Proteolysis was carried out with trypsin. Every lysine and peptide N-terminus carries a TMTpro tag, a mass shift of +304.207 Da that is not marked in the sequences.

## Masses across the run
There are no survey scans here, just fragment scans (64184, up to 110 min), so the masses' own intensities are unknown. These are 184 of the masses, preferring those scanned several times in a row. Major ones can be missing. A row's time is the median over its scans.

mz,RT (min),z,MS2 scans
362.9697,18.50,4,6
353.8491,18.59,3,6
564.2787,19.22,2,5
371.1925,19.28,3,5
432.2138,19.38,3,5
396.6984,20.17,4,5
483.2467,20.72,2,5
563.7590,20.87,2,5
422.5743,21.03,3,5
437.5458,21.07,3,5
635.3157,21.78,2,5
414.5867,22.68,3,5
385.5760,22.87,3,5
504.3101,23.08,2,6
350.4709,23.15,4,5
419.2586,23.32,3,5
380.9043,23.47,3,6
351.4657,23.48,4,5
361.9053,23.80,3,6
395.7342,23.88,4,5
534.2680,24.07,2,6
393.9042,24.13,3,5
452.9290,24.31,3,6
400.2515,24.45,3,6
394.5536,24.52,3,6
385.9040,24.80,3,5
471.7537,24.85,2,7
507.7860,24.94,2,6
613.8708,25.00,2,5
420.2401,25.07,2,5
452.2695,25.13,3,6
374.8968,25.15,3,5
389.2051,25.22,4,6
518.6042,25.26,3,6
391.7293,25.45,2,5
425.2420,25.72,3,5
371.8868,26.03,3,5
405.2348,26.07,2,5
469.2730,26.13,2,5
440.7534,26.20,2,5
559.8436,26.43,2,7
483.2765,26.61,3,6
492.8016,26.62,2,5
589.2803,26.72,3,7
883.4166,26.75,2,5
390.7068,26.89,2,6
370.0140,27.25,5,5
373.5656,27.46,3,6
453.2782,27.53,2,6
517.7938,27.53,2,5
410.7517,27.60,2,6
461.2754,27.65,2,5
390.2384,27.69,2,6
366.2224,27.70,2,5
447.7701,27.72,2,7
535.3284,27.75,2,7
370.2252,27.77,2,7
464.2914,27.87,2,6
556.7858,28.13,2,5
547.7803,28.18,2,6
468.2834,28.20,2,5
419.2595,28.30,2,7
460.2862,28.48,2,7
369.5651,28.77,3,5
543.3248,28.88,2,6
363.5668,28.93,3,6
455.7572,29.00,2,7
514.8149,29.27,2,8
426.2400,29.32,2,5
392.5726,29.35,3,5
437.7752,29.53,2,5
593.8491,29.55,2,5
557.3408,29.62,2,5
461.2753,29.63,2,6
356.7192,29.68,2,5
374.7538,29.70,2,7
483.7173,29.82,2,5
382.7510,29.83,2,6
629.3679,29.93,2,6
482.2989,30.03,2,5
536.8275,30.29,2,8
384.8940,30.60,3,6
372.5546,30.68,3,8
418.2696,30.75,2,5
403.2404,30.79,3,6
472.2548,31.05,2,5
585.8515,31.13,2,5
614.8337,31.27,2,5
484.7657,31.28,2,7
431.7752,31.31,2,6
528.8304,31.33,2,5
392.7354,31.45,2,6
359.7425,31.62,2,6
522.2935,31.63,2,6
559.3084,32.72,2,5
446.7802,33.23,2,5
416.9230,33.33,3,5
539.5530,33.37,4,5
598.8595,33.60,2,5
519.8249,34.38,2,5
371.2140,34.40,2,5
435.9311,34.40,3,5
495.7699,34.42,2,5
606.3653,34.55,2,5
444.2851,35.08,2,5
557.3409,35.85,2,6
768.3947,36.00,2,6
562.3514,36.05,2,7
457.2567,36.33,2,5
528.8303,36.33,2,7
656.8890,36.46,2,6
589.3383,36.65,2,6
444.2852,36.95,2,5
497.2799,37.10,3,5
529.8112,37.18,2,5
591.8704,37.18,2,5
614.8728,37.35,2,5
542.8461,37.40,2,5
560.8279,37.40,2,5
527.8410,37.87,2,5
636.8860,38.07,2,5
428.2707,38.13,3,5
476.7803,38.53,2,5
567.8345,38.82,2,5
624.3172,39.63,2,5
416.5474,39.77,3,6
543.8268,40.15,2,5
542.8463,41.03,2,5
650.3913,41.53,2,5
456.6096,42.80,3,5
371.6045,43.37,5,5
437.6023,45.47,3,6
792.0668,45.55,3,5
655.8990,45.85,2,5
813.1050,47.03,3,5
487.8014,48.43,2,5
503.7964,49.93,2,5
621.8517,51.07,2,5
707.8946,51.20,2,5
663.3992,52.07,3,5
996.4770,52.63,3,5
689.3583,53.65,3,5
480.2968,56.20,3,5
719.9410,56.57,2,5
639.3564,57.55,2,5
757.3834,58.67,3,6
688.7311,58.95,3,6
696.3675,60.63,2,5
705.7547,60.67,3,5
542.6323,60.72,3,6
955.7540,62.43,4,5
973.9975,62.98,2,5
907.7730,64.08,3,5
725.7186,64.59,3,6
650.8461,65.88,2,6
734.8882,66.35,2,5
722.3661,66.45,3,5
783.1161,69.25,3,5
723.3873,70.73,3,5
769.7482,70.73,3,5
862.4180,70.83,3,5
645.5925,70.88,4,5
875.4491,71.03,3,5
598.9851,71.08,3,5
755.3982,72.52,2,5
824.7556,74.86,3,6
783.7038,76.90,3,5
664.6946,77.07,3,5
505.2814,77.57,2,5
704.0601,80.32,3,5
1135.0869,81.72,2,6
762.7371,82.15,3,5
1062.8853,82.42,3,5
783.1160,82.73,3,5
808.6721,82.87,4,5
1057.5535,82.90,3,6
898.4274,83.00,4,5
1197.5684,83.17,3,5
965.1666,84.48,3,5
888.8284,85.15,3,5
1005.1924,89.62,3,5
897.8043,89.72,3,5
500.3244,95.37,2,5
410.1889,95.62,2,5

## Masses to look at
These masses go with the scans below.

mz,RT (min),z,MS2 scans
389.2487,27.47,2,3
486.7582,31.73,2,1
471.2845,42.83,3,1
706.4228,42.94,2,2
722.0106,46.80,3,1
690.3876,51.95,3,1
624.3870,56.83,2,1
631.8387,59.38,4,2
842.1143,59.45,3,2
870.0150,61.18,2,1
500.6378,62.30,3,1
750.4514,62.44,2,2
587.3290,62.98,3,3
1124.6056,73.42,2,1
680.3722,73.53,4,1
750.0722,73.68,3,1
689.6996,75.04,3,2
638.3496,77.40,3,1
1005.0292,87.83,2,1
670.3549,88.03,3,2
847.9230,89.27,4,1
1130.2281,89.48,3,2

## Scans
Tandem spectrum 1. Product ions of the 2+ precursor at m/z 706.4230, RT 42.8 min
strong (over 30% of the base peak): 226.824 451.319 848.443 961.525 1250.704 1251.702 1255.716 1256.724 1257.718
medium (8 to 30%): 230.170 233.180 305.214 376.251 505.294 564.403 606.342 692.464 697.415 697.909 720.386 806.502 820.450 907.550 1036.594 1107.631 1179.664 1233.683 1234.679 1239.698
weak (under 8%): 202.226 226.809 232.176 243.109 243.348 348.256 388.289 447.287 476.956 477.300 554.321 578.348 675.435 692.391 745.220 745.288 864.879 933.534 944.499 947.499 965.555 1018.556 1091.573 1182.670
Peak identities:
451.319  y1 +K
564.403  y2 +L
692.464  y3 +Q
806.502  y4 +N
907.550  y5 +T
1036.594  y6 +E
376.251  b1 +A
505.294  b2 +E
606.342  b3 +T
720.386  b4 +N
848.443  b5 +Q
961.525  b6 +L
675.435  y3-17
944.499  b6-17
348.256  a1
477.300  a2
578.348  a3
692.391  a4
820.450  a5
933.534  a6
697.415  prec-18(2+)
697.909  prec-17(2+)
305.214  tag ion
Best hit: AETNQLK
Confidence: near certain, 99%

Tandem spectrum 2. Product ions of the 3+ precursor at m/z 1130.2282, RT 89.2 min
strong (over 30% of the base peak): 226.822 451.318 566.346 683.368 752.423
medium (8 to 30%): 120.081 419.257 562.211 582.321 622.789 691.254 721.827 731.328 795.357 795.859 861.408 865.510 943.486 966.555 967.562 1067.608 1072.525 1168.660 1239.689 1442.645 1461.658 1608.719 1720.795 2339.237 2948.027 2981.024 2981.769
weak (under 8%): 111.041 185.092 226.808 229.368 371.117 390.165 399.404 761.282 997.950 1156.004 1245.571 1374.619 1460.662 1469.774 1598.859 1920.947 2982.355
Peak identities:
451.318  y1 +K
566.346  y2 +D
752.423  y3 +W
865.510  y4 +L
966.555  y5 +T
1067.608  y6 +T
1168.660  y7 +T
1239.689  y8 +A
1469.774  y10 +TE
419.257  b1 +N
582.321  b2 +Y
683.368  b3 +T
943.486  b5 +PY
1072.525  b6 +E
1460.662  b10
1720.795  b12 +FL
1442.645  b10-18
390.165  internal PYE
562.211  internal PYEGD
691.254  internal PYEGDE
120.081  imm F
967.562  y5 M+1
Best hit: NYTPYEGDESFLAGATEATTTLWDK
Confidence: near certain, 99%

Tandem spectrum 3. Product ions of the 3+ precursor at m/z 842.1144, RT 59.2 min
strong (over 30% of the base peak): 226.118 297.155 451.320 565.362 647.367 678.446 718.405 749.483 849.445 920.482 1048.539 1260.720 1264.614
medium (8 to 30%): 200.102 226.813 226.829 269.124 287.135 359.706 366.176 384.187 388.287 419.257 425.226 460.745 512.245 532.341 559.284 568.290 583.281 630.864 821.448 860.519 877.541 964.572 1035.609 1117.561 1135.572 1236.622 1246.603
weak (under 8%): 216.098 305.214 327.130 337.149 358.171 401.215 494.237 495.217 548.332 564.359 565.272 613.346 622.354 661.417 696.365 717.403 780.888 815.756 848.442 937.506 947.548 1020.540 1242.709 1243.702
Peak identities:
451.320  y1 +K
565.362  y2 +N
678.446  y3 +I
749.483  y4 +A
877.541  y5 +Q
964.572  y6 +S
1035.609  y7 +A
1260.720  y9 +PQ
630.864  y9(2+)
419.257  b1 +N
532.341  b2 +I
647.367  b3 +D
718.405  b4 +A
849.445  b5 +M
920.482  b6 +A
1048.539  b7 +Q
1135.572  b8 +S
1264.614  b9 +E
548.332  y2-17
661.417  y3-17
860.519  y5-17
947.548  y6-17
1242.709  y9-18
1243.702  y9-17
622.354  y9-17(2+)
1117.561  b8-18
1246.603  b9-18
821.448  a5
1020.540  a7
1236.622  a9
200.102  internal AQ
216.098  internal QS
226.118  internal PQ
269.124  internal AQS-18
287.135  internal AQS
297.155  internal PQA
358.171  internal ASQA
384.187  internal PQAS
512.245  internal PQASQ
583.281  internal PQASQA
305.214  tag ion
Best hit: NIDAMAQSEPQASQAINK
Confidence: near certain, 99%

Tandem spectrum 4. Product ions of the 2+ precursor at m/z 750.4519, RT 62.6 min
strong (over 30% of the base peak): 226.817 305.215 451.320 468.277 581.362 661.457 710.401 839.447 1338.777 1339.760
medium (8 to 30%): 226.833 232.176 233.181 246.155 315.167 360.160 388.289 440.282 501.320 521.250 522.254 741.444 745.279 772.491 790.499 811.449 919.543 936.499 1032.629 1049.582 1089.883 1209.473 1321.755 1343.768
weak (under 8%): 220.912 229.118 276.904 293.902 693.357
Peak identities:
451.320  y1 +K
661.457  y3 +PI
790.499  y4 +E
919.543  y5 +E
1032.629  y6 +I
468.277  b1 +Y
581.362  b2 +I
710.401  b3 +E
839.447  b4 +E
936.499  b5 +P
1049.582  b6 +I
772.491  y4-18
440.282  a1
811.449  a4
741.444  prec-18(2+)
305.215  tag ion
Best hit: YIEEPIK
Confidence: near certain, 99%

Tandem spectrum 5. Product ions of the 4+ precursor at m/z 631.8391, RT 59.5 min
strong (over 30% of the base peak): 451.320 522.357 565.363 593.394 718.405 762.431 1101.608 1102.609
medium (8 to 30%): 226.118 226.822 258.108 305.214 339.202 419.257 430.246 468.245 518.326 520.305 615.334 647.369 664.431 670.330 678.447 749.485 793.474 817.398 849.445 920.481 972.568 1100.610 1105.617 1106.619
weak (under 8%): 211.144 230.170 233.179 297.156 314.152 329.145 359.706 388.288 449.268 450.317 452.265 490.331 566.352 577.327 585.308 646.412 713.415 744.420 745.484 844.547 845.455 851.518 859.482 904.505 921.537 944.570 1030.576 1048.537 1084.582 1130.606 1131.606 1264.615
Same neutral mass as scan 3, in a different charge state and at about the same time. The peaks in common include scan 3's b5, b6, b7, b9, y1, y2, y3 and y4.
Peak identities:
451.320  y1 +K
565.363  y2 +N
678.447  y3 +I
749.485  y4 +A
419.257  b1 +N
647.369  b3 +ID
718.405  b4 +A
849.445  b5 +M
920.481  b6 +A
1048.537  b7 +Q
1264.615  b9 +SE
297.156  internal PQA
305.214  tag ion
Best hit: NIDAMAQSEPQASQAINK
Confidence: near certain, 99%

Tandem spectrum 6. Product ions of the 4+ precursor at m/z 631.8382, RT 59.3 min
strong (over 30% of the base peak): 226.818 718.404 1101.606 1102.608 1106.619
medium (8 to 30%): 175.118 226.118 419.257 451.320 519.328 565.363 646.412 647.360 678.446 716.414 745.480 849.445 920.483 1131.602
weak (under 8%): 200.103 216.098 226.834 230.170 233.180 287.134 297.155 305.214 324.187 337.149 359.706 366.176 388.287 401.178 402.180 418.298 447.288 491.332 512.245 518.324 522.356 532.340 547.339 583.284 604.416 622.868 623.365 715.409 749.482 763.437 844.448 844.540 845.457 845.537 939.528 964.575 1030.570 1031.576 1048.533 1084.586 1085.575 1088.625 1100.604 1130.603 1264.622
The same neutral mass as scan 3, in a different charge state and at about the same time. Recurring here: scan 3's b6, b7, b9, y1, y2, y3, y4 and y6.
Peak identities:
451.320  y1 +K
565.363  y2 +N
678.446  y3 +I
749.482  y4 +A
964.575  y6 +SQ
419.257  b1 +N
532.340  b2 +I
718.404  b4 +DA
849.445  b5 +M
920.483  b6 +A
1048.533  b7 +Q
1264.622  b9 +SE
287.134  internal AQS
297.155  internal PQA
402.180  internal AMAQ
512.245  internal PQASQ
583.284  internal PQASQA
305.214  tag ion
Best hit: NIDAMAQSEPQASQAINK
Confidence: near certain, 99%
Probable co-eluting peptide: LEVVVNER (2+, m/z 631.38): y1 175.118, b2 547.339, b3 646.412, y6 715.409, b4 745.480, y7 844.448, b5 844.540

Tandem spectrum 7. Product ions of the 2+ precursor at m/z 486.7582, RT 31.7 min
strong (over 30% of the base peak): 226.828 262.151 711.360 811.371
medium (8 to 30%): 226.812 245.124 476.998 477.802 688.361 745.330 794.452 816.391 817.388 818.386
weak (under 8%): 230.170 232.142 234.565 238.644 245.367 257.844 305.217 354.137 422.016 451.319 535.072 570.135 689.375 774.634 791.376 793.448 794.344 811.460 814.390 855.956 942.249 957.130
Peak identities: none
Best hit: none found

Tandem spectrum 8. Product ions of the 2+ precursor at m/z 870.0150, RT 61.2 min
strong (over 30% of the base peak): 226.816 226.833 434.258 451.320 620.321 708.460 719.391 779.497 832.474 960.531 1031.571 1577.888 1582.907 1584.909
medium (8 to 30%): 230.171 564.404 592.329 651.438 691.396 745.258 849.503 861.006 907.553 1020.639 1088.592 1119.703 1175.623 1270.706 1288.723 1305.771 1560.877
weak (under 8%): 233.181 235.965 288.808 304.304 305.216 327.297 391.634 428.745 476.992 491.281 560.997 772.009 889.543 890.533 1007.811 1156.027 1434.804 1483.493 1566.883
Peak identities:
451.320  y1 +K
564.404  y2 +L
651.438  y3 +S
708.460  y4 +G
779.497  y5 +A
907.553  y6 +Q
1020.639  y7 +L
1119.703  y8 +V
1305.771  y10 +GE
434.258  b1 +E
491.281  b2 +G
620.321  b3 +E
719.391  b4 +V
832.474  b5 +L
960.531  b6 +Q
1031.571  b7 +A
1088.592  b8 +G
1175.623  b9 +S
889.543  y6-18
890.533  y6-17
1270.706  b10-18
592.329  a3
691.396  a4
861.006  prec-18(2+)
305.216  tag ion
Best hit: EGEVLQAGSLK
Confidence: near certain, 99%

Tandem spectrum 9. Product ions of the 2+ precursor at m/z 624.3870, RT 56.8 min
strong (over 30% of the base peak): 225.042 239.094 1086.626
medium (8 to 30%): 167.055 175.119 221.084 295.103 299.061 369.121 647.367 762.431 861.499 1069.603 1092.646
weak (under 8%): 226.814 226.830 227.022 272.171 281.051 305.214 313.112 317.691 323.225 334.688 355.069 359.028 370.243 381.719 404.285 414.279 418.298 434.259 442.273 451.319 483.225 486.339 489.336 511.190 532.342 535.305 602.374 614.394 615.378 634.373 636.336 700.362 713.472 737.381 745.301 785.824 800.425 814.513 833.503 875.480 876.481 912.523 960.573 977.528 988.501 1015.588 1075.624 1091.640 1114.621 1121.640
Peak identities:
175.119  y1 +R
486.339  y4 +VVL
614.394  y5 +Q
713.472  y6 +V
814.513  y7 +T
434.259  b1 +E
535.305  b2 +T
634.373  b3 +V
762.431  b4 +Q
861.499  b5 +V
960.573  b6 +V
370.243  y3-17
833.503  a5
615.378  prec-18(2+)
305.214  tag ion
Best hit: ETVQVVLR
Confidence: very likely, 90%

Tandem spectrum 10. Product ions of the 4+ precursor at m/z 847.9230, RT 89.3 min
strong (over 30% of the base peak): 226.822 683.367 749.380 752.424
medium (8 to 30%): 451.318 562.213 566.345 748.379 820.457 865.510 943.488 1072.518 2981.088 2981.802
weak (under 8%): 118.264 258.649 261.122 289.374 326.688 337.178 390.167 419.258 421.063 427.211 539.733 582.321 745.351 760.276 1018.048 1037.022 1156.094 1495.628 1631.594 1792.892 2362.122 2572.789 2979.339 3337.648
The same neutral mass as scan 2, in a different charge state and at about the same time. Shared peaks include that scan's b2, b3, b5, b6, y1, y2, y3 and y4.
Peak identities:
451.318  y1 +K
566.345  y2 +D
752.424  y3 +W
865.510  y4 +L
419.258  b1 +N
582.321  b2 +Y
683.367  b3 +T
943.488  b5 +PY
1072.518  b6 +E
390.167  internal PYE
562.213  internal PYEGD
Best hit: NYTPYEGDESFLAGATEATTTLWDK
Confidence: very likely, 90%

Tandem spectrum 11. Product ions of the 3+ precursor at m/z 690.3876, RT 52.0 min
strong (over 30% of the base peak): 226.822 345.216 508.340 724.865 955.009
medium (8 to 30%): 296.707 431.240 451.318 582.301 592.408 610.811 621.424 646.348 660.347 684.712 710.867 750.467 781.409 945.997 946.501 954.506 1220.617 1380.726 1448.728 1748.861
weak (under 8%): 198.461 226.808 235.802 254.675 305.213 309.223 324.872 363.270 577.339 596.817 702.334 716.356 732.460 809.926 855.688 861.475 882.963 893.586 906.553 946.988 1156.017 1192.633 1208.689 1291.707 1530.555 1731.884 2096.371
Peak identities:
451.318  y1 +K
508.340  y2 +G
254.675  y2(2+)
621.424  y3 +L
750.467  y4 +E
906.553  y6 +GV
1380.726  y11
345.216  b3(2+) +LRN(deam)
861.475  b5 +GD
431.240  b5(2+)
582.301  b8(2+) +TSN
1220.617  b9 +G
610.811  b9(2+)
660.347  b10(2+) +V
1448.728  b11 +E
724.865  b11(2+)
781.409  b12(2+) +L
809.926  b13(2+) +G
732.460  y4-18
716.356  b11-17(2+)
684.712  prec-17(3+)
305.213  tag ion
Best hit: LRN(deam)GDTSNGVELGK
Confidence: near certain, 98%

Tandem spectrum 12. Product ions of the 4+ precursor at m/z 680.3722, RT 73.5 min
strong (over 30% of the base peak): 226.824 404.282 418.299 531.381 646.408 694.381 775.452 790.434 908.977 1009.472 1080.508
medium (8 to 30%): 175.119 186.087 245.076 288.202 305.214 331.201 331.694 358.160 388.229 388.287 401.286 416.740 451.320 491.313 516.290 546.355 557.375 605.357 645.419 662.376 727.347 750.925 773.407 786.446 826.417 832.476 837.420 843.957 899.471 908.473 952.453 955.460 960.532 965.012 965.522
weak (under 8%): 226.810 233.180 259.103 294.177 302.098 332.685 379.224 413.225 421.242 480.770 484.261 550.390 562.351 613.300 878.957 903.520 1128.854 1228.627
Peak identities:
175.119  y1 +R
413.225  y3 +TH
484.261  y4 +A
613.300  y5 +E
727.347  y6 +N
826.417  y7 +V
955.460  y8 +E
694.381  y9(2+) +K
750.925  y10(2+) +L
786.446  y11(2+) +A
843.957  y12(2+) +D
908.473  y13(2+) +E
965.012  y14(2+) +L
404.282  b1 +V
491.313  b2 +S
605.357  b3 +N
662.376  b4 +G
790.434  b5 +Q
903.520  b6 +L
899.471  y13-18(2+)
773.407  b5-17
259.103  internal SNG
358.160  internal LED
305.214  tag ion
908.977  y13(2+) M+1
965.522  y14(2+) M+1
Best hit: VSNGQLEDALKEVNEATHR
Confidence: near certain, 99%

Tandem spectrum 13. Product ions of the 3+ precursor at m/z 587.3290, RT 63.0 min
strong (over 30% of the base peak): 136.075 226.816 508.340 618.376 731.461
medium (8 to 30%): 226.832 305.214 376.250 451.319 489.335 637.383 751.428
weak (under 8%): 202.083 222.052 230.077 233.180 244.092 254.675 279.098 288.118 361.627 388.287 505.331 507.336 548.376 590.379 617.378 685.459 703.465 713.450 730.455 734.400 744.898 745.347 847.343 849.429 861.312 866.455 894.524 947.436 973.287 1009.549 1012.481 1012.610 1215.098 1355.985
Peak identities:
451.319  y1 +K
508.340  y2 +G
254.675  y2(2+)
637.383  y3 +E
751.428  y4 +N
866.455  y5 +D
376.250  b1 +A
489.335  b2 +I
618.376  b3 +E
731.461  b4 +L
894.524  b5 +Y
1009.549  b6 +D
734.400  y4-17
849.429  y5-17
1012.481  y6-17
713.450  b4-18
590.379  a3
703.465  a4
202.083  internal DN-28
230.077  internal DN
244.092  internal NE
279.098  internal YD
136.075  imm Y
305.214  tag ion
Best hit: AIELYDNEGK
Confidence: near certain, 99%

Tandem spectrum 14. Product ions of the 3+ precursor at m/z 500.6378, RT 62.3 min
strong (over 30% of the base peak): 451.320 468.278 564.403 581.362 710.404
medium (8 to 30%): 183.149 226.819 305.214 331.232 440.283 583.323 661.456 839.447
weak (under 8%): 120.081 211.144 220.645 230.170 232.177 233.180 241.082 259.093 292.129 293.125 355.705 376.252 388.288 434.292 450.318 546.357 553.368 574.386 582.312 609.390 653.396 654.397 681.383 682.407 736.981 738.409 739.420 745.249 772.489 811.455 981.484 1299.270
Same neutral mass as scan 4, in a different charge state and at about the same time. The peaks in common include that scan's b1, b2, b3, b4, y1 and y3.
Peak identities:
451.320  y1 +K
564.403  y2 +I
661.456  y3 +P
331.232  y3(2+)
468.278  b1 +Y
581.362  b2 +I
710.404  b3 +E
839.447  b4 +E
434.292  y1-17
772.489  y4-18
440.283  a1
553.368  a2
682.407  a3
811.455  a4
183.149  internal PI-28
211.144  internal PI
241.082  internal EE-18
259.093  internal EE
305.214  tag ion
Best hit: YIEEPIK
Confidence: near certain, 98%

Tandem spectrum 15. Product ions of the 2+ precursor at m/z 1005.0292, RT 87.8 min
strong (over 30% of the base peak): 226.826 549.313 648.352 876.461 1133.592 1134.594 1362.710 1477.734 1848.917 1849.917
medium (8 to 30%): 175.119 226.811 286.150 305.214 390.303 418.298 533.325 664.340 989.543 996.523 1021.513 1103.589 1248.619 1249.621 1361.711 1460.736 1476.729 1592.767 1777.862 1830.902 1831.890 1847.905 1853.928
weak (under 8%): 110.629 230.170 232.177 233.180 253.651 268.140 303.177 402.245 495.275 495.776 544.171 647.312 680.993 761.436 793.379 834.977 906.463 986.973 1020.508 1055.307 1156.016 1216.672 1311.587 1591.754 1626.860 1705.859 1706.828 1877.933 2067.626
Peak identities:
175.119  y1 +R
303.177  y2 +Q
402.245  y3 +V
549.313  y4 +F
664.340  y5 +D
793.379  y6 +E
906.463  y7 +L
1020.508  y8 +N
1133.592  y9 +L
1248.619  y10 +D
1361.711  y11 +I
1476.729  y12 +D
1591.754  y13 +D
418.298  b1 +I
533.325  b2 +D
648.352  b3 +D
761.436  b4 +I
876.461  b5 +D
989.543  b6 +L
1103.589  b7 +N
1216.672  b8 +L
1460.736  b10 +ED
286.150  y2-17
647.312  y5-17
390.303  a1
305.214  tag ion
1134.594  y9 M+1
1249.621  y10 M+1
1362.710  y11 M+1
Best hit: IDDIDLNLEDFVQR
Confidence: near certain, 99%

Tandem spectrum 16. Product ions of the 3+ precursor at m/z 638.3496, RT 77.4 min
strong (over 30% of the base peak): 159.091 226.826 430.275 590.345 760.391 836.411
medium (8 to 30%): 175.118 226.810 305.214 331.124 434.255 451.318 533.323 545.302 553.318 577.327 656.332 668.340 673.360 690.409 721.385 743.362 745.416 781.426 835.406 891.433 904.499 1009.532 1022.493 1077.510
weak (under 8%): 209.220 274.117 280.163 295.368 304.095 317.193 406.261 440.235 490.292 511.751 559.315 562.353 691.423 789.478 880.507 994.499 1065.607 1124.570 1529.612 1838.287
Peak identities:
175.118  y1 +R
440.235  y3 +HQ
553.318  y4 +I
668.340  y5 +D
781.426  y6 +L
880.507  y7 +V
1009.532  y8 +E
1124.570  y9 +D
490.292  b2 +NA
577.327  b3 +S
690.409  b4 +L
789.478  b5 +V
904.499  b6 +D
559.315  b3-18
305.214  tag ion
Best hit: NASLVDEVLDIHQR
Confidence: near certain, 99%

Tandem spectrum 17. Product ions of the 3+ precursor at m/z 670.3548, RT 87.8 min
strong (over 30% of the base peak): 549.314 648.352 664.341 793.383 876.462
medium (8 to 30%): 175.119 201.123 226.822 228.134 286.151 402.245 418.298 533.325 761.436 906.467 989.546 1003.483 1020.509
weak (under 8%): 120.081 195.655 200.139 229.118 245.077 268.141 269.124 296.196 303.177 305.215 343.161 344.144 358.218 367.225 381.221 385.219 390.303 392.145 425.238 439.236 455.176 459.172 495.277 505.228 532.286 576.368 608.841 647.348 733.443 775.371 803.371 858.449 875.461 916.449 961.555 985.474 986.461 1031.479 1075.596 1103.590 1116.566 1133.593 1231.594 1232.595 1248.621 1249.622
The same neutral mass as scan 15, at another charge and at about the same time. Shared peaks include scan 15's y3, y4, y5, y6, y7, y8, y9 and y10.
Peak identities:
175.119  y1 +R
303.177  y2 +Q
402.245  y3 +V
549.314  y4 +F
664.341  y5 +D
793.383  y6 +E
906.467  y7 +L
1020.509  y8 +N
1133.593  y9 +L
1248.621  y10 +D
418.298  b1 +I
533.325  b2 +D
648.352  b3 +D
761.436  b4 +I
876.462  b5 +D
989.546  b6 +L
1103.590  b7 +N
286.151  y2-17
385.219  y3-17
532.286  y4-17
775.371  y6-18
1003.483  y8-17
1116.566  y9-17
1231.594  y10-17
858.449  b5-18
390.303  a1
733.443  a4
961.555  a6
1075.596  a7
200.139  internal LN-28
201.123  internal DI-28
228.134  internal LN
229.118  internal DI
245.077  internal ED
343.161  internal DLN
344.144  internal DDI
392.145  internal EDF
459.172  internal DDID
505.228  internal LEDF
120.081  imm F
305.215  tag ion
1232.595  y10-17 M+1
1249.622  y10 M+1
Best hit: IDDIDLNLEDFVQR
Confidence: near certain, 99%

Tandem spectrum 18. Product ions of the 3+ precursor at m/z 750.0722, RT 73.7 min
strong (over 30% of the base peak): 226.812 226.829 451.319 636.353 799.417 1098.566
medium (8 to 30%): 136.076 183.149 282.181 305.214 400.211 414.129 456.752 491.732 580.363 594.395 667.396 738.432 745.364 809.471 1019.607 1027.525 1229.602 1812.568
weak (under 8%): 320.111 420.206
Peak identities:
451.319  y1 +K
580.363  y2 +E
667.396  y3 +S
738.432  y4 +A
809.471  y5 +A
1019.607  y7 +PI
636.353  b3 +TTE
799.417  b4 +Y
1027.525  b6 +ID
1098.566  b7 +A
1229.602  b8 +M
282.181  internal PIA
136.076  imm Y
305.214  tag ion
Best hit: TTEYIDAMPIAASEK
Confidence: near certain, 99%

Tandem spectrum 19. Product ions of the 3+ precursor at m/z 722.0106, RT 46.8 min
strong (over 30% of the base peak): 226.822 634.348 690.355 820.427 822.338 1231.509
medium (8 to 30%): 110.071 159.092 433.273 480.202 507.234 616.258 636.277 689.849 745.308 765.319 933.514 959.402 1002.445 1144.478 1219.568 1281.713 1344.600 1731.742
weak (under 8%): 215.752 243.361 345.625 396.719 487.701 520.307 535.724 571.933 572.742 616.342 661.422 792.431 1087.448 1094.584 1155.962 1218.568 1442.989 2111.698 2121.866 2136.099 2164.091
Peak identities:
507.234  y5
636.277  y6 +E
765.319  y7 +E
822.338  y8 +G
959.402  y9 +H
480.202  y9(2+)
1087.448  y10 +Q
1144.478  y11 +G
572.742  y11(2+)
1231.509  y12 +S
616.258  y12(2+)
1344.600  y13 +L
1731.742  y16 +SNW
433.273  b1 +Q
520.307  b2 +S
634.348  b3 +N
820.427  b4 +W
933.514  b5 +L
535.724  y10-17(2+)
616.342  b3-18
792.431  a4
110.071  imm H
159.092  imm W
Best hit: QSNWLSGQHGEEGGSMR
Confidence: near certain, 99%

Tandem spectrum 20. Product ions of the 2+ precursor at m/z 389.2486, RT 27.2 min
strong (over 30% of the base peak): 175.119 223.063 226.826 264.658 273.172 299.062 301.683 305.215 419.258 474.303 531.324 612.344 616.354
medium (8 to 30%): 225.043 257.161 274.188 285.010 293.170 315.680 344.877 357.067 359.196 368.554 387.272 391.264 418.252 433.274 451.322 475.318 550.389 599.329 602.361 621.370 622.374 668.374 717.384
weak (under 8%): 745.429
Peak identities: none
Best hit: unidentified

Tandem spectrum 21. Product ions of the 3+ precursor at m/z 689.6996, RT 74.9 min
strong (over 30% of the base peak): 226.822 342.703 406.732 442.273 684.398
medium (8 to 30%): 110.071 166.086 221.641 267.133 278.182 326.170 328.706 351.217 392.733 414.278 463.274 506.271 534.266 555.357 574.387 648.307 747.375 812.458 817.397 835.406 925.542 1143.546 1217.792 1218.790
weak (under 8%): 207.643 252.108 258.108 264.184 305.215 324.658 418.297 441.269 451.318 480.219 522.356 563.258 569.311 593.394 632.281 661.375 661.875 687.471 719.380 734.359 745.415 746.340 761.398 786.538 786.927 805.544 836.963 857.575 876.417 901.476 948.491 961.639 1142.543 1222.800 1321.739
Peak identities:
166.086  y1 +F
267.133  y2 +T
746.340  y6
1142.543  y10
442.273  b1 +H
221.641  b1(2+)
555.357  b2 +L
278.182  b2(2+)
684.398  b3 +E
342.703  b3(2+)
812.458  b4 +Q
406.732  b4(2+)
925.542  b5 +L
463.274  b5(2+)
569.311  b7(2+) +PD
1321.739  b9 +LA
661.375  b9(2+)
786.927  b11(2+) +HN
563.258  y10-17(2+)
414.278  a1
252.108  internal HN
258.108  internal EQ
326.170  internal LPD
480.219  internal HNVE
534.266  internal PDLAH
648.307  internal PDLAHN
110.071  imm H
305.215  tag ion
661.875  b9(2+) M+1
Best hit: HLEQLPDLAHNVETF
Confidence: near certain, 99%

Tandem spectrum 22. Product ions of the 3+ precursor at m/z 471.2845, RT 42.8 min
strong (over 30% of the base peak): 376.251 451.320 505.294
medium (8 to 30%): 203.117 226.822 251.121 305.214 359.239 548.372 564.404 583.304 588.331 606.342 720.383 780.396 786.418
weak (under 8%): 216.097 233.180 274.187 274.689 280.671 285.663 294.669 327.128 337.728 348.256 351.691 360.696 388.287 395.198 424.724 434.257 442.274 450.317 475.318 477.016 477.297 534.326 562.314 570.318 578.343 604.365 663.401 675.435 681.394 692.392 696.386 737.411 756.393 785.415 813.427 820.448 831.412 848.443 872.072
The same neutral mass as scan 1, at another charge and at about the same time. Shared peaks include scan 1's b1, b2, b3, b4, b5, y1 and y2.
Peak identities:
451.320  y1 +K
564.404  y2 +L
376.251  b1 +A
505.294  b2 +E
606.342  b3 +T
720.383  b4 +N
848.443  b5 +Q
675.435  y3-17
588.331  b3-18
831.412  b5-17
348.256  a1
477.297  a2
578.343  a3
692.392  a4
820.448  a5
216.097  internal TN
305.214  tag ion
Best hit: AETNQLK
Confidence: near certain, 98%

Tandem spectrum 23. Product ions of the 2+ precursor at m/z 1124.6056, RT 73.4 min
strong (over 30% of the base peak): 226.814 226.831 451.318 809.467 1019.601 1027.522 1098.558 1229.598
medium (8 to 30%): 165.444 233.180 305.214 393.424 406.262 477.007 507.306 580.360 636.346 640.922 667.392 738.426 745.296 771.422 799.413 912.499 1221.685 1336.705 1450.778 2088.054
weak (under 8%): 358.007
The same neutral mass as scan 18, in a different charge state and at about the same time. The peaks in common include that scan's b7, b8, y1, y2, y3, y4, y5 and y7.
Peak identities:
451.318  y1 +K
580.360  y2 +E
667.392  y3 +S
738.426  y4 +A
809.467  y5 +A
1019.601  y7 +PI
1221.685  y9 +AM
1336.705  y10 +D
406.262  b1 +T
507.306  b2 +T
636.346  b3 +E
799.413  b4 +Y
912.499  b5 +I
1027.522  b6 +D
1098.558  b7 +A
1229.598  b8 +M
771.422  a4
305.214  tag ion
Best hit: TTEYIDAMPIAASEK
Confidence: near certain, 99%

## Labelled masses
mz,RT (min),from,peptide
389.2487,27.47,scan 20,unlabelled
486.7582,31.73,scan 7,unlabelled
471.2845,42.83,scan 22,AETNQLK
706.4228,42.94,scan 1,AETNQLK
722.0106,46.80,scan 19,QSNWLSGQHGEEGGSMR
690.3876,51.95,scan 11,LRN(deam)GDTSNGVELGK
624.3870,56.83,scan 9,ETVQVVLR
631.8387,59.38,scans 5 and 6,NIDAMAQSEPQASQAINK
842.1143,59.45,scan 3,NIDAMAQSEPQASQAINK
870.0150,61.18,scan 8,EGEVLQAGSLK
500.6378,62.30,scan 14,YIEEPIK
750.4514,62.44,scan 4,YIEEPIK
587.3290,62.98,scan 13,AIELYDNEGK
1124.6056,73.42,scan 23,TTEYIDAMPIAASEK
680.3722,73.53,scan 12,VSNGQLEDALKEVNEATHR
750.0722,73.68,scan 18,TTEYIDAMPIAASEK
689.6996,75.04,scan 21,HLEQLPDLAHNVETF
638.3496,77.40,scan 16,NASLVDEVLDIHQR
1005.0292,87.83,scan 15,IDDIDLNLEDFVQR
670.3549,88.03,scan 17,IDDIDLNLEDFVQR
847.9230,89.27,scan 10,NYTPYEGDESFLAGATEATTTLWDK
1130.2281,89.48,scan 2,NYTPYEGDESFLAGATEATTTLWDK